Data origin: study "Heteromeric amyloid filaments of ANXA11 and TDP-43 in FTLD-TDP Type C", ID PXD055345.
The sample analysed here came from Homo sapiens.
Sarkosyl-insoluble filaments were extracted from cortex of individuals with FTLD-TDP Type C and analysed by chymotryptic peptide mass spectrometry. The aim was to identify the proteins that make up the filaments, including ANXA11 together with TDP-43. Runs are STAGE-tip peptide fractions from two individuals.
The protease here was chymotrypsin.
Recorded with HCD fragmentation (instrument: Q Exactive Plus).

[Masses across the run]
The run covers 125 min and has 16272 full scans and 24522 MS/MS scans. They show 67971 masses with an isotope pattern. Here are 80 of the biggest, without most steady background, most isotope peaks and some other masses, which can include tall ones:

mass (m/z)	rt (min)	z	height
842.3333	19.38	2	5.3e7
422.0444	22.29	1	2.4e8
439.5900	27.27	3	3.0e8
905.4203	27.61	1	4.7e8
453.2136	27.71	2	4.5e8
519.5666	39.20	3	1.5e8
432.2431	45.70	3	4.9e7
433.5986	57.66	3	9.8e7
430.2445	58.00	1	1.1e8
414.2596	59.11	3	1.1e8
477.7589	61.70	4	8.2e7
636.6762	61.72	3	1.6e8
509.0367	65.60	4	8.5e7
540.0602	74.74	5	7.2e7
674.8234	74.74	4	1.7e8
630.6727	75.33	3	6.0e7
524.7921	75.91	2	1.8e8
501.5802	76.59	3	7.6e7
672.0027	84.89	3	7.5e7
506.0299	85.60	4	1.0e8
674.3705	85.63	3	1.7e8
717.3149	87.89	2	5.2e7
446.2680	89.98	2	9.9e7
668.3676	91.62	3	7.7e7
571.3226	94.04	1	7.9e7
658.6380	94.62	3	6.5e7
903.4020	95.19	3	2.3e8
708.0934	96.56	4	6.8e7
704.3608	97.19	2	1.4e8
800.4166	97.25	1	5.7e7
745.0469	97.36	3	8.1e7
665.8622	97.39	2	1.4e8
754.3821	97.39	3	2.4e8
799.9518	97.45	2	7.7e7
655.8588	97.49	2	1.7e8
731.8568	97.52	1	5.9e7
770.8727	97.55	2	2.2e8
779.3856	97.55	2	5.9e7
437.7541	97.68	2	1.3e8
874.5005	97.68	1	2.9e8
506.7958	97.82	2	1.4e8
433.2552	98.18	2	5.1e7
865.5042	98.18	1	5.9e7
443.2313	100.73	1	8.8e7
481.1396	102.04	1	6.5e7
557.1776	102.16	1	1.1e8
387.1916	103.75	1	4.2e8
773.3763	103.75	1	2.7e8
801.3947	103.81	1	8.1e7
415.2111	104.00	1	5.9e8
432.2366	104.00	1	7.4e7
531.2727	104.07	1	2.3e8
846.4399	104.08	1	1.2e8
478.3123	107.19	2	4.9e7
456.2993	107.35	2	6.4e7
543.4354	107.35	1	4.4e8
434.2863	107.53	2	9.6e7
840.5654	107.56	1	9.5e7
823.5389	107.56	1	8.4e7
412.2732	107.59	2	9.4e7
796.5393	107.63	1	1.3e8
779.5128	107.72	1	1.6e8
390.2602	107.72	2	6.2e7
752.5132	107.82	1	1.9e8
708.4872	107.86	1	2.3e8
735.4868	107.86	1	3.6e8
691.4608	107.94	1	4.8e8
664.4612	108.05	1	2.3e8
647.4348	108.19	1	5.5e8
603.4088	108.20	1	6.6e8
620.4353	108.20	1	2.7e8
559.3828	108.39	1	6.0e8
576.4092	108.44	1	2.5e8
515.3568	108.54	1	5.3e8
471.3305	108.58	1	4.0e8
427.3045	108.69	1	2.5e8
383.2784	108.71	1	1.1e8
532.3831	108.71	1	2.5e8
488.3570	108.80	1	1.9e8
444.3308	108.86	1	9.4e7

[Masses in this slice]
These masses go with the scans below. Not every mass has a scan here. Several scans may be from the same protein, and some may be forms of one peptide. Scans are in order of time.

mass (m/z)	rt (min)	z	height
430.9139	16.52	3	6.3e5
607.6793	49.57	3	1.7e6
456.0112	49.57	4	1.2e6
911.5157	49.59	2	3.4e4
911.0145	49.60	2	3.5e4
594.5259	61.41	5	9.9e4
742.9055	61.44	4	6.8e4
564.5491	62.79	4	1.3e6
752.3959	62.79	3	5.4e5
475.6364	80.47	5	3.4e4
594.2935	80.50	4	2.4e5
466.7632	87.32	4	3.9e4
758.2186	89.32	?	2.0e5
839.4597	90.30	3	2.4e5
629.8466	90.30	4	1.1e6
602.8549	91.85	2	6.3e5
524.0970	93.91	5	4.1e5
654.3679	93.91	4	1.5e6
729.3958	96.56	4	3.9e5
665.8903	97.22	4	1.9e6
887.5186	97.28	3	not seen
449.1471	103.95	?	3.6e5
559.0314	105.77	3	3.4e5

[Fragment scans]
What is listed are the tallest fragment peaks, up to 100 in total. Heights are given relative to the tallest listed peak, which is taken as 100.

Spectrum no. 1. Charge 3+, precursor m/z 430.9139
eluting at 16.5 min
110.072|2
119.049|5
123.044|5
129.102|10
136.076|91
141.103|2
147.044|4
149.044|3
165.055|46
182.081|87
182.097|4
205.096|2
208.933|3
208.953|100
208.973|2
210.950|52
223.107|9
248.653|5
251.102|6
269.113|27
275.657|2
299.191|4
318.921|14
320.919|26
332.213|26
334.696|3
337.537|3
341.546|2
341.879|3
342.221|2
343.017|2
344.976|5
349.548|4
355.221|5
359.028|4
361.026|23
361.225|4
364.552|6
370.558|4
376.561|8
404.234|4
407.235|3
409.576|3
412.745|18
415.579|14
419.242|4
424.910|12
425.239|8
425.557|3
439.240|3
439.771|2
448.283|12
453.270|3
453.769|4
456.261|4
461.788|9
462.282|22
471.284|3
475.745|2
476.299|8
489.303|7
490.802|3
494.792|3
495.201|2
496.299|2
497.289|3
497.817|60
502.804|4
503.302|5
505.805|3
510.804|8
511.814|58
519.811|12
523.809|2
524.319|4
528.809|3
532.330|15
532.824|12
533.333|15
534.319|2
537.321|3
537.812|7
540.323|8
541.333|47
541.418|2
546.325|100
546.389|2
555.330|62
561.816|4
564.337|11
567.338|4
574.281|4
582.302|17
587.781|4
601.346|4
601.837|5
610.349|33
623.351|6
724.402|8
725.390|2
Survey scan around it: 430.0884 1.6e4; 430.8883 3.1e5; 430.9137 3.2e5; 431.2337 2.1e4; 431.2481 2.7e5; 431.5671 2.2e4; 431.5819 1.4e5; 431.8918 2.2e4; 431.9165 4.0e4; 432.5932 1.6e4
Possible identities:
* APRNKTRVVSY (prob. 99%)
Peak assignments: 136.076 -> immonium Y | 141.103 -> a2 | 182.081 -> y1 | 251.102 -> y2-H2O | 269.113 -> y2 | 275.657 -> b5-NH3 2+ | 334.696 -> b6 2+ | 404.234 -> b7-NH3 2+ | 407.235 -> y10 3+ | 412.745 -> b7 2+ | 424.910 -> precursor-H2O 3+ | 425.239 -> precursor-NH3 3+ | 439.240 -> b4 | 453.270 -> b8-H2O 2+ | 453.769 -> b8-NH3 2+ | 462.282 -> b8 2+ | 496.299 -> PRNK internal | 502.804 -> b9-H2O 2+ | 503.302 -> b9-NH3 2+ | 511.814 -> b9 2+ | 546.325 -> b10-H2O 2+ | 555.330 -> b10 2+ | 561.816 -> y9 2+ | 567.338 -> b5 | 601.346 -> y10-H2O 2+ | 601.837 -> y10-NH3 2+ | 610.349 -> y10 2+ | 623.351 -> y5 | 724.402 -> y6

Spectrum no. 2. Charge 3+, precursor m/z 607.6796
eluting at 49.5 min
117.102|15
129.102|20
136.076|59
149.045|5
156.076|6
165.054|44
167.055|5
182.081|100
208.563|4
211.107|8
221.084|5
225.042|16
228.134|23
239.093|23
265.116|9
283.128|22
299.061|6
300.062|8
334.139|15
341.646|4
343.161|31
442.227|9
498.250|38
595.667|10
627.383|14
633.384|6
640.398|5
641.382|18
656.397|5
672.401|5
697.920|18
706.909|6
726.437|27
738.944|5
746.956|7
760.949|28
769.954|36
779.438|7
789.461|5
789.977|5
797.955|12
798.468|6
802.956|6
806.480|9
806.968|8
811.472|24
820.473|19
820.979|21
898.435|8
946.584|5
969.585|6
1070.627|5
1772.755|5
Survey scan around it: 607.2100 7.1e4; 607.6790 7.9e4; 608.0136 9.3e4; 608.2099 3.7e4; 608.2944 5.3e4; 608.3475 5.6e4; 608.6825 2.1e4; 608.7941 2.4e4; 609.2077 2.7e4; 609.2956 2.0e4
Possible identities:
* VQDVKTGKVRAVIGSTY (prob. 99%)
Peak assignments: 136.076 -> immonium Y | 182.081 -> y1 | 211.107 -> b2-NH3 | 228.134 -> b2 | 265.116 -> y2-H2O | 283.128 -> y2 | 343.161 -> b3 | 442.227 -> b4 | 641.382 -> b12 2+ | 697.920 -> b13 2+ | 726.437 -> b14 2+ | 760.949 -> b15-H2O 2+ | 769.954 -> b15 2+ | 811.472 -> b16-H2O 2+ | 820.473 -> b16 2+ | 820.979 -> b16 2+ iso1

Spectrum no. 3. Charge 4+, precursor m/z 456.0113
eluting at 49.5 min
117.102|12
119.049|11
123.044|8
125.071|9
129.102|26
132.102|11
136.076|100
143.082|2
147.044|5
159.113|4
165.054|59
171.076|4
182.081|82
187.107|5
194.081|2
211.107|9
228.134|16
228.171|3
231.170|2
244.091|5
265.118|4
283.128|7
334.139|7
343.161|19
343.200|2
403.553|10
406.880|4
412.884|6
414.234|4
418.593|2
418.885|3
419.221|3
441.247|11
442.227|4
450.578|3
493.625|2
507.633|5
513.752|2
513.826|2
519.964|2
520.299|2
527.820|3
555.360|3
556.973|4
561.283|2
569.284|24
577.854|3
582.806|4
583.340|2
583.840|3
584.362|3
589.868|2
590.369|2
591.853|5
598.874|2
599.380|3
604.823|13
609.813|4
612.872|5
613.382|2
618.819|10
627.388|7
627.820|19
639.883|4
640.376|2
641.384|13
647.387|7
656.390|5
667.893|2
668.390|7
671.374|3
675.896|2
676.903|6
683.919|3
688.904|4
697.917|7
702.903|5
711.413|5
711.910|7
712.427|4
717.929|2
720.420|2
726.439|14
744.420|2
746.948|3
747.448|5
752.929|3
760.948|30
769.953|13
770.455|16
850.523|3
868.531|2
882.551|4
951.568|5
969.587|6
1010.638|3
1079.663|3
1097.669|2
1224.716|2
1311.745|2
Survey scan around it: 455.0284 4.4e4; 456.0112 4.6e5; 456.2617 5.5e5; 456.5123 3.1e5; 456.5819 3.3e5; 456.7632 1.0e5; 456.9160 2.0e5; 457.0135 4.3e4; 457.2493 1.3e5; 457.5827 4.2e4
The same neutral mass as scan 2, at another charge and at about the same time. Shared peaks include scan 2's b2, b3, b4, b12 2+, b14 2+, b15 2+, y1 and y2.
Possible identities:
* VQDVKTGKVRAVIGSTY (prob. 99%)
Peak assignments: 136.076 -> immonium Y | 182.081 -> y1 | 211.107 -> b2-NH3 | 228.134 -> b2 | 228.171 -> VK internal | 244.091 -> QD internal | 265.118 -> y2-H2O | 283.128 -> y2 | 343.161 -> b3 | 414.234 -> a4 | 442.227 -> b4 | 493.625 -> y14 3+ | 583.340 -> b11-NH3 2+ | 591.853 -> b11 2+ | 641.384 -> b12 2+ | 671.374 -> b6 | 717.929 -> b14-NH3 2+ | 726.439 -> b14 2+ | 760.948 -> b15-H2O 2+ | 769.953 -> b15 2+ | 770.455 -> b15 2+ iso1

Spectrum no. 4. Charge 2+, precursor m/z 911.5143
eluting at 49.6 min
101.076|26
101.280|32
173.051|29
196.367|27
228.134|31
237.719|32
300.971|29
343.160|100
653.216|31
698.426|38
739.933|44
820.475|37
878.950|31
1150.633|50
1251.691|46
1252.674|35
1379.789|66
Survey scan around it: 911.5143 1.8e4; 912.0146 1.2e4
Possible identities:
* VQDVKTGKVRAVIGSTY as its M+1 isotope (prob. 90%)
Peak assignments: 228.134 -> b2 | 343.160 -> b3 | 739.933 -> y14 2+ | 820.475 -> b16 2+ | 1251.691 -> y12 | 1379.789 -> y13

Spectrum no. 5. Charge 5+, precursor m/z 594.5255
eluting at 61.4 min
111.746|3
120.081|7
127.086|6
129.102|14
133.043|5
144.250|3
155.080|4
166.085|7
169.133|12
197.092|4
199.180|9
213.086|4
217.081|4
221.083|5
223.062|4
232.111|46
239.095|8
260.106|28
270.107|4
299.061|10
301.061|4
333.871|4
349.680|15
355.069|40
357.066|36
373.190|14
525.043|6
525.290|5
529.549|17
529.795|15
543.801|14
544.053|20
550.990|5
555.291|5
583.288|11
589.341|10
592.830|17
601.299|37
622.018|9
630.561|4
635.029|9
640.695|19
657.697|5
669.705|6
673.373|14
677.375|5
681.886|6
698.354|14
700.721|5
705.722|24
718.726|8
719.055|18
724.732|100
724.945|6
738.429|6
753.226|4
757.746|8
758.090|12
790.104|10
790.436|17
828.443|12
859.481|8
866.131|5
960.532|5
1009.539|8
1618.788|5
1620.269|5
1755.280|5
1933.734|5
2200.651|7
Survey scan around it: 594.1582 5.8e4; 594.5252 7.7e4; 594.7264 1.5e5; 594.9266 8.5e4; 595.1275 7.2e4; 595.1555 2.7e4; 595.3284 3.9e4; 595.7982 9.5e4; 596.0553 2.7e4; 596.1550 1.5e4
Possible identities:
* C(cam)VILDPVGPDGKNQLGQKRVVKGEKSF (prob. 99%)
Peak assignments: 120.081 -> immonium F | 127.086 -> GP-CO internal | 133.043 -> a1 | 155.080 -> GP internal | 166.085 -> y1 | 213.086 -> DP internal | 232.111 -> a2 | 260.106 -> b2 | 270.107 -> GPD internal | 373.190 -> b3 | 583.288 -> b5-H2O | 601.299 -> b5 | 635.029 -> y17 3+ | 673.373 -> y18 3+ | 681.886 -> y12 2+ | 698.354 -> b6 | 705.722 -> y19 3+ | 724.732 -> y20 3+ | 738.429 -> y13 2+ | 757.746 -> y21 3+ | 790.104 -> y22 3+ | 790.436 -> y22 3+ iso1 | 828.443 -> y23 3+ | 859.481 -> y15 2+ | 866.131 -> y24 3+ | 1009.539 -> y18 2+

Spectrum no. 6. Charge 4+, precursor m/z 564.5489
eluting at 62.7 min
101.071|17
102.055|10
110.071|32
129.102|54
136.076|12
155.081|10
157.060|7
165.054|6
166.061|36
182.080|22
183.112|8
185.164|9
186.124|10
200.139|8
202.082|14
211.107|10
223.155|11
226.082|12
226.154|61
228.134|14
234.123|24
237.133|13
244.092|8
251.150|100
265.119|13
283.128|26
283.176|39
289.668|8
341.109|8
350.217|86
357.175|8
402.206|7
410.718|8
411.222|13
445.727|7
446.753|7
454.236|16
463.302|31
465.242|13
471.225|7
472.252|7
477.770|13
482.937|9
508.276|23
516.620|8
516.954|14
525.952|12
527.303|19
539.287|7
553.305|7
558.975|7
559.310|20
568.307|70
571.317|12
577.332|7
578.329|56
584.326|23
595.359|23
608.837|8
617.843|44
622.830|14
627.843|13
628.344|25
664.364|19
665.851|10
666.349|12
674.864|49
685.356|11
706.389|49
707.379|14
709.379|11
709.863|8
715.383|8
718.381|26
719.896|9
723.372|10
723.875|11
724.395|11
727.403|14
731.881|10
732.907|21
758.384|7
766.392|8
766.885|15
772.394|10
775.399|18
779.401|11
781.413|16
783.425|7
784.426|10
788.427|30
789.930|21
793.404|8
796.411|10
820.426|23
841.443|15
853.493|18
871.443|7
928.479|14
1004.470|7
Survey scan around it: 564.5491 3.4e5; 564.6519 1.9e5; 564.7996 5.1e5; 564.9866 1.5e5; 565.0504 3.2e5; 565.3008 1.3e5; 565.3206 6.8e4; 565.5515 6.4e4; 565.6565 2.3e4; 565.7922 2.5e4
Possible identities:
* IHVLDQNSNVSRVEVGPKTY (prob. 99%)
Peak assignments: 101.071 -> immonium Q | 102.055 -> immonium E | 110.071 -> immonium H | 136.076 -> immonium Y | 155.081 -> GP internal | 182.080 -> y1 | 202.082 -> NS internal | 223.155 -> a2 | 226.154 -> PK internal | 237.133 -> HV internal | 244.092 -> DQ internal | 251.150 -> b2 | 265.119 -> y2-H2O | 283.128 -> y2 | 283.176 -> GPK internal | 289.668 -> b5 2+ | 350.217 -> b3 | 357.175 -> LDQ internal | 402.206 -> b7-NH3 2+ | 410.718 -> b7 2+ | 411.222 -> y3 | 454.236 -> b8 2+ | 463.302 -> b4 | 465.242 -> HVLD internal | 472.252 -> SRVE internal | 508.276 -> y4 | 568.307 -> y10 2+ | 578.329 -> b5 | 608.837 -> y11-H2O 2+ | 617.843 -> y11 2+ | 664.364 -> y6 | 665.851 -> y12-H2O 2+ | 666.349 -> y12-NH3 2+ | 674.864 -> y12 2+ | 706.389 -> b6 | 709.379 -> y13-H2O 2+ | 709.863 -> y13-NH3 2+ | 718.381 -> y13 2+ | 723.372 -> b13-NH3 2+ | 723.875 -> b13-NH3 2+ iso1 | 766.392 -> y14-H2O 2+ | 766.885 -> y14-NH3 2+ | 775.399 -> y14 2+ | 793.404 -> y7 | 796.411 -> b14 2+ | 820.426 -> b7 | 1004.470 -> b9-NH3

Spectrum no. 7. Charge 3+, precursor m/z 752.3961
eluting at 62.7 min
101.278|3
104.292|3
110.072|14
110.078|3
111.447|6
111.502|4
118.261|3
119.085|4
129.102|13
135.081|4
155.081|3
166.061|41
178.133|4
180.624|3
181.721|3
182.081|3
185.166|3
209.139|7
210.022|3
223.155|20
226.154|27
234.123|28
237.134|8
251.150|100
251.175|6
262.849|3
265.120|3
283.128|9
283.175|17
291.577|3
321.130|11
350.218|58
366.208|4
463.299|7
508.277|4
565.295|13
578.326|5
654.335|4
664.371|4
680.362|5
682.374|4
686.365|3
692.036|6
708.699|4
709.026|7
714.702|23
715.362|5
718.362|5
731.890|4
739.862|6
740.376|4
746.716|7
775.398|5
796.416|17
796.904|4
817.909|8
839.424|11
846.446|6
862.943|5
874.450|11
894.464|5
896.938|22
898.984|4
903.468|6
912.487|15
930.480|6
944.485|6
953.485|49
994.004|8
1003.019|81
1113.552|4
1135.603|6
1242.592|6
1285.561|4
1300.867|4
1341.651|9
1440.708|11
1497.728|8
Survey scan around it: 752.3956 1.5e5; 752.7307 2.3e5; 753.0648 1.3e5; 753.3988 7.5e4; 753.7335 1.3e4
The same neutral mass as scan 6, at another charge and at about the same time. Shared peaks include that scan's b4, b5, b14 2+, y1, y2, y4, y6 and y14 2+.
Possible identities:
* IHVLDQNSNVSRVEVGPKTY (prob. 99%)
Peak assignments: 110.072 -> immonium H | 155.081 -> GP internal | 182.081 -> y1 | 209.139 -> HV-CO internal | 223.155 -> a2 | 226.154 -> PK internal | 237.134 -> HV internal | 251.150 -> b2 | 265.120 -> y2-H2O | 283.128 -> y2 | 283.175 -> GPK internal | 350.218 -> b3 | 463.299 -> b4 | 508.277 -> y4 | 565.295 -> y5 | 578.326 -> b5 | 664.371 -> y6 | 714.702 -> y19 3+ | 731.890 -> b13 2+ | 746.716 -> precursor-NH3 3+ | 775.398 -> y14 2+ | 796.416 -> b14 2+ | 839.424 -> y15 2+ | 874.450 -> b16 2+ | 896.938 -> y16 2+ | 944.485 -> y17-H2O 2+ | 953.485 -> y17 2+ | 994.004 -> y18-H2O 2+ | 1003.019 -> y18 2+ | 1135.603 -> y10

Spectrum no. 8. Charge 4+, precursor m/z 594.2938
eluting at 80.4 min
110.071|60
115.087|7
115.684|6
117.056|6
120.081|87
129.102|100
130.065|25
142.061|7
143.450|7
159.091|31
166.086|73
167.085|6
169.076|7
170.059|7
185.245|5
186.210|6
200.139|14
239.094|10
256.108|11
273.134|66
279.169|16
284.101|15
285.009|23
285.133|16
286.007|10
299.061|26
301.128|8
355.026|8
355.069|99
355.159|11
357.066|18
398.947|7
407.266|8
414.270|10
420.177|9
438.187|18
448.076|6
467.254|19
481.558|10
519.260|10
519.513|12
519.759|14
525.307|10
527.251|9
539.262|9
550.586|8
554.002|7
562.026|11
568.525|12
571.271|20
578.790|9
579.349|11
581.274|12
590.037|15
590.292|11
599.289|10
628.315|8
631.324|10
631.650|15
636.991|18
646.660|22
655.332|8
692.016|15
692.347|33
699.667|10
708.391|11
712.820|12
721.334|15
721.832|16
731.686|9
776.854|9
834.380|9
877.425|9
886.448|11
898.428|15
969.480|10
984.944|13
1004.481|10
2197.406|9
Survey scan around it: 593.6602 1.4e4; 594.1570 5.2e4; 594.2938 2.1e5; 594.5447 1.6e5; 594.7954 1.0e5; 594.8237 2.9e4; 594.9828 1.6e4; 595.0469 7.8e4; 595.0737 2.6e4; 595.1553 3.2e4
Possible identities:
* NWHFEVNDRKDPQETAKLF (prob. 90%)
Peak assignments: 110.071 -> immonium H | 120.081 -> immonium F | 159.091 -> immonium W | 166.086 -> y1 | 273.134 -> a2 | 279.169 -> y2 | 284.101 -> b2-NH3 | 301.128 -> b2 | 355.159 -> PQE internal | 407.266 -> y3 | 414.270 -> TAKL internal | 420.177 -> b3-H2O | 438.187 -> b3 | 467.254 -> y8 2+ | 519.260 -> y17 4+ | 519.513 -> y17 4+ iso1 | 519.759 -> y17 4+ iso2 | 579.349 -> y5 | 590.037 -> precursor-NH3 4+ | 590.292 -> precursor-NH3 4+ iso1 | 692.016 -> y17 3+ | 692.347 -> y17 3+ iso1 | 708.391 -> y6 | 712.820 -> b11-NH3 2+ | 721.334 -> b11 2+ | 721.832 -> b11 2+ iso1 | 886.448 -> y15-H2O 2+

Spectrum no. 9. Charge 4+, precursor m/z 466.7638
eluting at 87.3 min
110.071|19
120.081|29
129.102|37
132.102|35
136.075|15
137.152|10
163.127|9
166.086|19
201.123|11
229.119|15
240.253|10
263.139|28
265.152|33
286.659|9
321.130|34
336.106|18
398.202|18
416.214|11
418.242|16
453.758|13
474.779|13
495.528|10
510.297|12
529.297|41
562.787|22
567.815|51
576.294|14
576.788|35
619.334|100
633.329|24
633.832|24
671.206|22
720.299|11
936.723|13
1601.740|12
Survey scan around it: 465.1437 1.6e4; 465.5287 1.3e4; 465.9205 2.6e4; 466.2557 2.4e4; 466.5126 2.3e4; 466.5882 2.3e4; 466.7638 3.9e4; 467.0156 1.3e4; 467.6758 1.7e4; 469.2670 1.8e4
Possible identities:
* IDITVRHIADLSPGDKL as its M+1 isotope (prob. 90%)
Peak assignments: 110.071 -> immonium H | 132.102 -> y1 | 201.123 -> a2 | 229.119 -> b2 | 265.152 -> y5 2+ | 398.202 -> PGDK internal | 418.242 -> b7 2+ | 474.779 -> b8 2+ | 510.297 -> b9 2+ | 529.297 -> y5 | 567.815 -> b10 2+

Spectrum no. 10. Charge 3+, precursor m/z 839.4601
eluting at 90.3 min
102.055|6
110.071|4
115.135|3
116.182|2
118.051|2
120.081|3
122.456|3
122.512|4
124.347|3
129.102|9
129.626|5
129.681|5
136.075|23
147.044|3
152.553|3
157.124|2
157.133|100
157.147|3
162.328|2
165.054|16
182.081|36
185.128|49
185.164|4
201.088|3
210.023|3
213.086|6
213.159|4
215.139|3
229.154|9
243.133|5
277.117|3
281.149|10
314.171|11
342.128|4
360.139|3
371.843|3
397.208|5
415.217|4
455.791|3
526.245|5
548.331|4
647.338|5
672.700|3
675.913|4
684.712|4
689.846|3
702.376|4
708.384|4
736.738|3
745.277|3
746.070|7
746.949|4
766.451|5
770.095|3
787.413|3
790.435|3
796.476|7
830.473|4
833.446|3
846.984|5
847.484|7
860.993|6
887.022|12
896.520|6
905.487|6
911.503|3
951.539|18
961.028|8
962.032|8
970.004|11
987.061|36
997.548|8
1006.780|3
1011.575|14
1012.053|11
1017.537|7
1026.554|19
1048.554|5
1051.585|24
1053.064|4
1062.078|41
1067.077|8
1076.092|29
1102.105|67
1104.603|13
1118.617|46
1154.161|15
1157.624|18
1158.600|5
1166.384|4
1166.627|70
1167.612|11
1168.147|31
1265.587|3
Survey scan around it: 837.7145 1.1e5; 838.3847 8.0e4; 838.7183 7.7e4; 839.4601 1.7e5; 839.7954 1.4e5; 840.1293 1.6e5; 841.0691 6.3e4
Possible identities:
* AIETEAELQRVQKVRELELVY (prob. 99%)
Peak assignments: 102.055 -> immonium E | 136.075 -> immonium Y | 157.133 -> a2 | 182.081 -> y1 | 185.128 -> b2 | 185.164 -> LV-CO internal | 201.088 -> EA internal | 213.159 -> LV internal | 215.139 -> IE-CO internal | 243.133 -> IE internal | 281.149 -> y2 | 314.171 -> b3 | 342.128 -> ETE-H2O internal | 360.139 -> ETE internal | 397.208 -> b4-H2O | 415.217 -> b4 | 526.245 -> b5-H2O | 766.451 -> y12 2+ | 830.473 -> y13 2+ | 887.022 -> y14 2+ | 951.539 -> y15 2+ | 987.061 -> y16 2+ | 997.548 -> b17 2+ | 1051.585 -> y17 2+ | 1053.064 -> b18-H2O 2+ | 1062.078 -> b18 2+ | 1102.105 -> y18 2+ | 1118.617 -> b19 2+ | 1157.624 -> y19-H2O 2+ | 1166.627 -> y19 2+ | 1168.147 -> b20 2+

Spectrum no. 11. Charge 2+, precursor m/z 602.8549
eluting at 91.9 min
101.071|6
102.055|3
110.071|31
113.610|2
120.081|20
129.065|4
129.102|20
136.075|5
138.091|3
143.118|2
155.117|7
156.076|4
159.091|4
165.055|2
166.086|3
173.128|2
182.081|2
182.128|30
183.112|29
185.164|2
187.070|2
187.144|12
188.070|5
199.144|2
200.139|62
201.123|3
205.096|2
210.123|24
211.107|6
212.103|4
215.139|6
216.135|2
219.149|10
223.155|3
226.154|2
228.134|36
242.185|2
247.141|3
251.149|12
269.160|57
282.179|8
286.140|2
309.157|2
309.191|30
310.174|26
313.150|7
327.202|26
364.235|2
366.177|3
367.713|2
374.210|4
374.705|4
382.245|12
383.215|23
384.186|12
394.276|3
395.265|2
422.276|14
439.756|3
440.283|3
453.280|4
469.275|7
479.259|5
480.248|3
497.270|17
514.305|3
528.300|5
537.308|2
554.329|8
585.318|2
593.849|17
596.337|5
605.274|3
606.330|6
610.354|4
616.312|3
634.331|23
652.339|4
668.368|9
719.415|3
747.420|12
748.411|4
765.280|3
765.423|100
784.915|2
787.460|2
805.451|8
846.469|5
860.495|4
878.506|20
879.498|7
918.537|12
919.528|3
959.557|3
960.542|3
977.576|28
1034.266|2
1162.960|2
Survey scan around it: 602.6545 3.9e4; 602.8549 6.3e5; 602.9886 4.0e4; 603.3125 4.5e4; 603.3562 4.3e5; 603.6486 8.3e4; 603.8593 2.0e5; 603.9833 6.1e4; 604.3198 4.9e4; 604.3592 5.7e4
Possible identities:
* QVVLPNTALHL (prob. 99%)
Peak assignments: 101.071 -> a1 | 110.071 -> immonium H | 199.144 -> VV internal | 200.139 -> a2 | 210.123 -> b2-H2O | 211.107 -> b2-NH3 | 212.103 -> PN internal | 228.134 -> b2 | 251.149 -> y2-H2O | 269.160 -> y2 | 309.191 -> b3-H2O | 310.174 -> b3-NH3 | 313.150 -> PNT internal | 327.202 -> b3 | 364.235 -> y3-H2O | 374.210 -> y7-H2O 2+ | 374.705 -> y7-NH3 2+ | 382.245 -> y3 | 383.215 -> y7 2+ | 384.186 -> PNTA internal | 422.276 -> b4-H2O | 439.756 -> y8 2+ | 440.283 -> b4 | 453.280 -> y4 | 497.270 -> PNTAL internal | 528.300 -> b10-H2O 2+ | 537.308 -> b10 2+ | 554.329 -> y5 | 593.849 -> precursor-H2O 2+ | 634.331 -> PNTALH internal | 668.368 -> y6 | 765.423 -> y7 | 805.451 -> b8-H2O | 860.495 -> y8-H2O | 878.506 -> y8 | 918.537 -> b9-H2O | 919.528 -> b9-NH3 | 959.557 -> y9-H2O | 960.542 -> y9-NH3 | 977.576 -> y9

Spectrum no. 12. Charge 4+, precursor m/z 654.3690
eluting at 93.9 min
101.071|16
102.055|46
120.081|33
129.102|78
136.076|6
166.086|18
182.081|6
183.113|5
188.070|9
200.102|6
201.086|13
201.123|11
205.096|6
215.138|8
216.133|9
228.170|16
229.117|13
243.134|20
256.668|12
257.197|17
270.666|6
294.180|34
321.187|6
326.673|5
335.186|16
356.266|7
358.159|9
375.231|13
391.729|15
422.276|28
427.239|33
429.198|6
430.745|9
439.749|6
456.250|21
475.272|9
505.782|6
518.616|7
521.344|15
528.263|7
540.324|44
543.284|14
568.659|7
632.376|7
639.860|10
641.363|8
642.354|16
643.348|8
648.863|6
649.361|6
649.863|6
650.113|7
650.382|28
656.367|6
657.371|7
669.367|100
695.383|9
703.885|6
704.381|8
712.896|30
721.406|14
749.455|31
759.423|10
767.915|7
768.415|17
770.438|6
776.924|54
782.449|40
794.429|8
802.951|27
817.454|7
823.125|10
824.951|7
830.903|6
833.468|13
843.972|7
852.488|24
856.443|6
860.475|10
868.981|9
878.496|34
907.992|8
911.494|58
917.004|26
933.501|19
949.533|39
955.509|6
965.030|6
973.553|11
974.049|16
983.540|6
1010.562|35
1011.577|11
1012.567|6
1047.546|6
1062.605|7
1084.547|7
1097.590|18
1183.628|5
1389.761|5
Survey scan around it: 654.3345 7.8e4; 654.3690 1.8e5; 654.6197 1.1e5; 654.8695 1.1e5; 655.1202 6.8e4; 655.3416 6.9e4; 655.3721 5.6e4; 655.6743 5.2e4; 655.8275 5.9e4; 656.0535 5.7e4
Possible identities:
* ARAQLELEVSKAQQLAEVEVKKF (prob. 99%)
Peak assignments: 101.071 -> immonium Q | 102.055 -> immonium E | 120.081 -> immonium F | 166.086 -> y1 | 200.102 -> AQ internal | 201.086 -> AE internal | 201.123 -> EV-CO internal | 215.138 -> LE-CO internal | 216.133 -> SK internal | 228.170 -> VK internal | 229.117 -> EV internal | 243.134 -> LE internal | 257.197 -> KK internal | 270.666 -> b5 2+ | 294.180 -> y2 | 326.673 -> b6-NH3 2+ | 335.186 -> b6 2+ | 356.266 -> VKK internal | 358.159 -> EVE internal | 375.231 -> y6 2+ | 391.729 -> b7 2+ | 422.276 -> y3 | 427.239 -> b4 | 429.198 -> AEVE internal | 430.745 -> y7-H2O 2+ | 439.749 -> y7 2+ | 456.250 -> b8 2+ | 475.272 -> y8 2+ | 505.782 -> b9 2+ | 521.344 -> y4 | 540.324 -> b5 | 568.659 -> y15 3+ | 632.376 -> y5-H2O | 639.860 -> b12-H2O 2+ | 648.863 -> b12 2+ | 649.361 -> y17 3+ | 649.863 -> precursor-H2O 4+ | 650.113 -> precursor-NH3 4+ | 650.382 -> y5 | 669.367 -> b6 | 695.383 -> y12 2+ | 703.885 -> b13-H2O 2+ | 704.381 -> b13-NH3 2+ | 712.896 -> b13 2+ | 749.455 -> y6 | 759.423 -> y13 2+ | 767.915 -> b14-H2O 2+ | 768.415 -> b14-NH3 2+ | 776.924 -> b14 2+ | 782.449 -> b7 | 794.429 -> y14-NH3 2+ | 802.951 -> y14 2+ | 824.951 -> b15-NH3 2+ | 833.468 -> b15 2+ | 843.972 -> y15-NH3 2+ | 852.488 -> y15 2+ | 860.475 -> y7-H2O | 868.981 -> b16 2+ | 878.496 -> y7 | 907.992 -> y16-H2O 2+ | 911.494 -> b8 | 917.004 -> y16 2+ | 933.501 -> b17 2+ | 949.533 -> y8 | 965.030 -> y17-NH3 2+ | 973.553 -> y17 2+ | 974.049 -> b18-H2O 2+ | 1010.562 -> b9 | 1047.546 -> b19 2+ | 1062.605 -> y9 | 1097.590 -> b10 | 1389.761 -> y12

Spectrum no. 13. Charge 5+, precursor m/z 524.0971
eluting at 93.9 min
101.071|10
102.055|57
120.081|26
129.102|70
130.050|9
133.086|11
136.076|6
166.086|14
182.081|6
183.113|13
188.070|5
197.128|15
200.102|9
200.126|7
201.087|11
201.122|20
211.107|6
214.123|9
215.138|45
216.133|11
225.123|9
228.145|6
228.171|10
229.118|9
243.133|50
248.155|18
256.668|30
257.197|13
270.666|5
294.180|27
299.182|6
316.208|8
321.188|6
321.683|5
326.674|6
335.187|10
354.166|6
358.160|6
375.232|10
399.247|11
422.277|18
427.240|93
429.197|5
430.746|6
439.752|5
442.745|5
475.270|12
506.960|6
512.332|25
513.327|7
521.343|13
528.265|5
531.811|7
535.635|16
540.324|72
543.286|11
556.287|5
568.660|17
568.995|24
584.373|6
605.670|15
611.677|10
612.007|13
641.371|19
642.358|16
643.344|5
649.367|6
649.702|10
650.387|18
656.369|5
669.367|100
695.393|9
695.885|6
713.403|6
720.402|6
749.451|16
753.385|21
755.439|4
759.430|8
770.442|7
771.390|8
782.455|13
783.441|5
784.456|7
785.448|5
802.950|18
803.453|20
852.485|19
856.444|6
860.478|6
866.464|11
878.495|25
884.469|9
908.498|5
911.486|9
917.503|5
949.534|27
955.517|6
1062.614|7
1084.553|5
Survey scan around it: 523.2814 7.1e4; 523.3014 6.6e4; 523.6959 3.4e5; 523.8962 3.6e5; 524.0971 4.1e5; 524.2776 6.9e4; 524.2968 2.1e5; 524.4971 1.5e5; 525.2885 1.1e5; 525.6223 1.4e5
Possible identities:
* ARAQLELEVSKAQQLAEVEVKKF as its M+2 isotope (prob. 99%)
Peak assignments: 101.071 -> immonium Q | 102.055 -> immonium E | 120.081 -> immonium F | 166.086 -> y1 | 200.102 -> AQ internal | 201.087 -> AE internal | 201.122 -> EV-CO internal | 211.107 -> EV-H2O internal | 214.123 -> b4 2+ | 215.138 -> LE-CO internal | 216.133 -> SK internal | 225.123 -> LE-H2O internal | 228.145 -> b2 | 228.171 -> VK internal | 229.118 -> EV internal | 243.133 -> LE internal | 257.197 -> KK internal | 270.666 -> b5 2+ | 294.180 -> y2 | 299.182 -> b3 | 326.674 -> b6-NH3 2+ | 335.187 -> b6 2+ | 358.160 -> EVE internal | 375.232 -> y6 2+ | 399.247 -> a4 | 422.277 -> y3 | 427.240 -> b4 | 429.197 -> AEVE internal | 430.746 -> y7-H2O 2+ | 439.752 -> y7 2+ | 475.270 -> y8 2+ | 512.332 -> a5 | 521.343 -> y4 | 531.811 -> y9 2+ | 535.635 -> y14 3+ | 540.324 -> b5 | 568.660 -> y15 3+ | 568.995 -> y15 3+ iso1 | 611.677 -> y16 3+ | 612.007 -> y16 3+ iso1 | 641.371 -> a6 | 649.367 -> y17 3+ | 649.702 -> y17 3+ iso1 | 650.387 -> y5 | 669.367 -> b6 | 695.393 -> y12 2+ | 749.451 -> y6 | 759.430 -> y13 2+ | 782.455 -> b7 | 802.950 -> y14 2+ | 803.453 -> y14 2+ iso1 | 852.485 -> y15 2+ | 860.478 -> y7-H2O | 878.495 -> y7 | 908.498 -> y16-NH3 2+ | 911.486 -> b8 | 949.534 -> y8 | 1062.614 -> y9

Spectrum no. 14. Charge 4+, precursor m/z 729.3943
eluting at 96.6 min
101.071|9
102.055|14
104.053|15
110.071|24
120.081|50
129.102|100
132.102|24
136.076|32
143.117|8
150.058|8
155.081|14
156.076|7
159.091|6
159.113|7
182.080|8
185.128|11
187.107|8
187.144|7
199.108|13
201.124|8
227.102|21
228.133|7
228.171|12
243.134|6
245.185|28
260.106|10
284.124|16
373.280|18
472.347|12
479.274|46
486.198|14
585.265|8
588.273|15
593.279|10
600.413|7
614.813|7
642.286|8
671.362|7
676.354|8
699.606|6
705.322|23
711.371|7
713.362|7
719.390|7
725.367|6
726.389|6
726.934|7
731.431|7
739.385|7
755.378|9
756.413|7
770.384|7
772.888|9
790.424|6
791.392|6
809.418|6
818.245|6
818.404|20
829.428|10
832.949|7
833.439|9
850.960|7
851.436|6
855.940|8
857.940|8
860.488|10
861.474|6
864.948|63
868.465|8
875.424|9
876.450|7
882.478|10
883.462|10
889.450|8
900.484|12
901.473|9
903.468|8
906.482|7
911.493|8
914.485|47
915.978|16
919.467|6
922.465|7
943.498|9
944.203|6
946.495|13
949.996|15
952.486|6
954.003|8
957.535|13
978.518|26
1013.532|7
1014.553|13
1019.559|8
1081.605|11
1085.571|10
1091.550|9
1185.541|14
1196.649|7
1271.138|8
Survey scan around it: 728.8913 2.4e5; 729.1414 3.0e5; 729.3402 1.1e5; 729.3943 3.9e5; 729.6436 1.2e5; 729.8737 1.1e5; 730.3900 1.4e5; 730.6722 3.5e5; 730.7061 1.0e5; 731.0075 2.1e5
Possible identities:
* KQM(ox)TEAIGPSTIRDLAVAGPEMQVKLL as its M+2 isotope (prob. 99%)
Peak assignments: 101.071 -> immonium Q | 102.055 -> immonium E | 104.053 -> immonium M | 120.081 -> b2-H2O 2+ | 132.102 -> y1 | 187.144 -> y3 2+ | 228.133 -> VAG internal | 245.185 -> y2 | 284.124 -> GPE internal | 373.280 -> y3 | 472.347 -> y4 | 479.274 -> y8 2+ | 486.198 -> PEMQ internal | 585.265 -> PEMQV internal | 600.413 -> y5 | 705.322 -> b6 | 713.362 -> PEMQVK internal | 772.888 -> b14 2+ | 818.404 -> b7 | 829.428 -> b15 2+ | 855.940 -> b16-H2O 2+ | 860.488 -> y7 | 864.948 -> b16 2+ | 875.424 -> b8 | 914.485 -> b17 2+ | 949.996 -> b18 2+ | 957.535 -> y8 | 978.518 -> b19 2+ | 1014.553 -> y9 | 1019.559 -> y19 2+ | 1091.550 -> b21 2+

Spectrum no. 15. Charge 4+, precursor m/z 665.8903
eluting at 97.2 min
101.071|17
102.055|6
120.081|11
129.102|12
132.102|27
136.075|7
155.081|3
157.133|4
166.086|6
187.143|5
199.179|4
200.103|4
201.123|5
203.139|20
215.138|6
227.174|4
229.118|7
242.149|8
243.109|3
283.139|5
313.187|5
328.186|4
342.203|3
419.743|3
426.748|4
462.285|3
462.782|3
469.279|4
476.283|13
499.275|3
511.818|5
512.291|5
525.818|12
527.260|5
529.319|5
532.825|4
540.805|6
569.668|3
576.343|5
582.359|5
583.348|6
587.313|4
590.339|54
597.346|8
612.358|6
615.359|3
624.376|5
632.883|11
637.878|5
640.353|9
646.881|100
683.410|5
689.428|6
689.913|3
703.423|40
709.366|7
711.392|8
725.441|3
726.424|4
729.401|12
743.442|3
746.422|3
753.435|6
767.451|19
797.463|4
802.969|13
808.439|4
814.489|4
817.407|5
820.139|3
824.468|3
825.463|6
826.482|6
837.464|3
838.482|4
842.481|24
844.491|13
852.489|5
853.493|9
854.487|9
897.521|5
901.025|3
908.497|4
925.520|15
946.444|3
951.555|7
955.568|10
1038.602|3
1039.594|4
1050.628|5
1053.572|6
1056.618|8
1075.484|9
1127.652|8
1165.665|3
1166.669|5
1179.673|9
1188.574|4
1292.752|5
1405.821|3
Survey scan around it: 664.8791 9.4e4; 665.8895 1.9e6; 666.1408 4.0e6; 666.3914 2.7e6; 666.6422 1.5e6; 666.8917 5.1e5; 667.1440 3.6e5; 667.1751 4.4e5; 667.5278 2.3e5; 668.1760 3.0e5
Possible identities:
* IPRKEVEVVEIIQATIIRQNQAL (prob. 99%)
Peak assignments: 101.071 -> immonium Q | 102.055 -> immonium E | 132.102 -> y1 | 187.143 -> TI-CO internal | 199.179 -> II-CO internal | 200.103 -> QA internal | 201.123 -> EV-CO internal | 203.139 -> y2 | 215.138 -> TI internal | 227.174 -> II internal | 229.118 -> EV internal | 242.149 -> IQ internal | 243.109 -> QN internal | 313.187 -> y3-H2O | 328.186 -> VEV internal | 342.203 -> VEI internal | 426.748 -> b7 2+ | 469.279 -> b12 3+ | 476.283 -> b8 2+ | 512.291 -> IRQN internal | 525.818 -> b9 2+ | 590.339 -> b10 2+ | 624.376 -> b5 | 637.878 -> b11-H2O 2+ | 646.881 -> b11 2+ | 703.423 -> b12 2+ | 729.401 -> y6 | 767.451 -> b13 2+ | 802.969 -> b14 2+ | 820.139 -> b21 3+ | 825.463 -> y7-NH3 | 842.481 -> y7 | 844.491 -> b15-H2O 2+ | 852.489 -> b7 | 853.493 -> b15 2+ | 901.025 -> b16-H2O 2+ | 951.555 -> b8 | 955.568 -> y8 | 1038.602 -> y9-H2O | 1039.594 -> y9-NH3 | 1050.628 -> b9 | 1056.618 -> y9 | 1127.652 -> y10 | 1179.673 -> b10 | 1292.752 -> b11

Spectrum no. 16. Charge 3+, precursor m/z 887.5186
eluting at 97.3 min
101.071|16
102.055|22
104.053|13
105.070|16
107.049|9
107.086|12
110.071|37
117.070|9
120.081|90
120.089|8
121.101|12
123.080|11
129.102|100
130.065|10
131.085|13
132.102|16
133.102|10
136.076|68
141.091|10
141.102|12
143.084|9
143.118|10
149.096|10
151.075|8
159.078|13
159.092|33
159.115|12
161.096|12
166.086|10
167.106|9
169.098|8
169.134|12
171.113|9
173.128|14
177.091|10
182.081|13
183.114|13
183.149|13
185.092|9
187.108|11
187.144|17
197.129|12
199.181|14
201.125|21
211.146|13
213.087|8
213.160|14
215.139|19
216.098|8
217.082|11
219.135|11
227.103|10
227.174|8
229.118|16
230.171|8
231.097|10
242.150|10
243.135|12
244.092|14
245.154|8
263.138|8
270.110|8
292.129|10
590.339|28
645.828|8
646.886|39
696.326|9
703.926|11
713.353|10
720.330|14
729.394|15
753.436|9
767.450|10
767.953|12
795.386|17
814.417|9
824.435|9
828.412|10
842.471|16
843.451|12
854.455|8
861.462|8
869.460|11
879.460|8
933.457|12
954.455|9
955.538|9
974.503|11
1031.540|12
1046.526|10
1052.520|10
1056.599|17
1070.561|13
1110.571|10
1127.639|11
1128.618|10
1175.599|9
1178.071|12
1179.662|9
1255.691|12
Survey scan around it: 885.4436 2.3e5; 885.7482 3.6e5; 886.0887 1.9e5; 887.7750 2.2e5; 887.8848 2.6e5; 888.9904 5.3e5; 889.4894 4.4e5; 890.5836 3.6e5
Same neutral mass as scan 15, at another charge and at about the same time. Recurring here: scan 15's b10 2+, b11 2+, b13 2+, y1, y6, y7, y9 and y10.
Possible identities:
* IPRKEVEVVEIIQATIIRQNQAL (prob. 90%)
Peak assignments: 101.071 -> immonium Q | 102.055 -> immonium E | 132.102 -> y1 | 183.149 -> a2 | 211.146 -> b2 | 590.339 -> b10 2+ | 646.886 -> b11 2+ | 729.394 -> y6 | 767.450 -> b13 2+ | 767.953 -> b13 2+ iso1 | 842.471 -> y7 | 1056.599 -> y9 | 1127.639 -> y10 | 1179.662 -> b10 | 1255.691 -> y11

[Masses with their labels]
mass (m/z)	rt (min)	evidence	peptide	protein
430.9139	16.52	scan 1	APRNKTRVVSY	MVP
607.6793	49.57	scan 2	VQDVKTGKVRAVIGSTY	MVP
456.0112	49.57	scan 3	VQDVKTGKVRAVIGSTY	MVP
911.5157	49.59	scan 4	VQDVKTGKVRAVIGSTY as its M+1 isotope	MVP
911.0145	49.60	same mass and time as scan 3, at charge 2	VQDVKTGKVRAVIGSTY	MVP
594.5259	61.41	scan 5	C(cam)VILDPVGPDGKNQLGQKRVVKGEKSF	MVP
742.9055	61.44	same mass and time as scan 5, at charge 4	C(cam)VILDPVGPDGKNQLGQKRVVKGEKSF	MVP
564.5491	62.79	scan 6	IHVLDQNSNVSRVEVGPKTY	MVP
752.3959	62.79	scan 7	IHVLDQNSNVSRVEVGPKTY	MVP
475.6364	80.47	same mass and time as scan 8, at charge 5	NWHFEVNDRKDPQETAKLF	MVP
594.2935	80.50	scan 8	NWHFEVNDRKDPQETAKLF	MVP
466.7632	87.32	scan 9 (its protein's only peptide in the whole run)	IDITVRHIADLSPGDKL as its M+1 isotope	NCKIPSD (rests on one peptide)
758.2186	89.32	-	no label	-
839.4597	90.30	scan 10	AIETEAELQRVQKVRELELVY	MVP
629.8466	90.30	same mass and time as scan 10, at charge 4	AIETEAELQRVQKVRELELVY	MVP
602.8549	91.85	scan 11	QVVLPNTALHL	MVP
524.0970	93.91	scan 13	ARAQLELEVSKAQQLAEVEVKKF as its M+2 isotope	MVP
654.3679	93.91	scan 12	ARAQLELEVSKAQQLAEVEVKKF	MVP
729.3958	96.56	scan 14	KQM(ox)TEAIGPSTIRDLAVAGPEMQVKLL as its M+2 isotope	MVP
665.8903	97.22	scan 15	IPRKEVEVVEIIQATIIRQNQAL	MVP
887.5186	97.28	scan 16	IPRKEVEVVEIIQATIIRQNQAL	MVP
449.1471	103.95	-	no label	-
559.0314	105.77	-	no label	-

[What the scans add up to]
- Scans 1, 2, 3, 4, 5, 6, 7, 8, 10, 11, 12, 13, 14, 15 and 16: 10 peptides of Major vault protein (MVP, Q14764). These scans cover residues 16-35, 113-123, 152-174, 282-308, 390-406, 450-460, 544-562 and 752-822 of its 893 residues.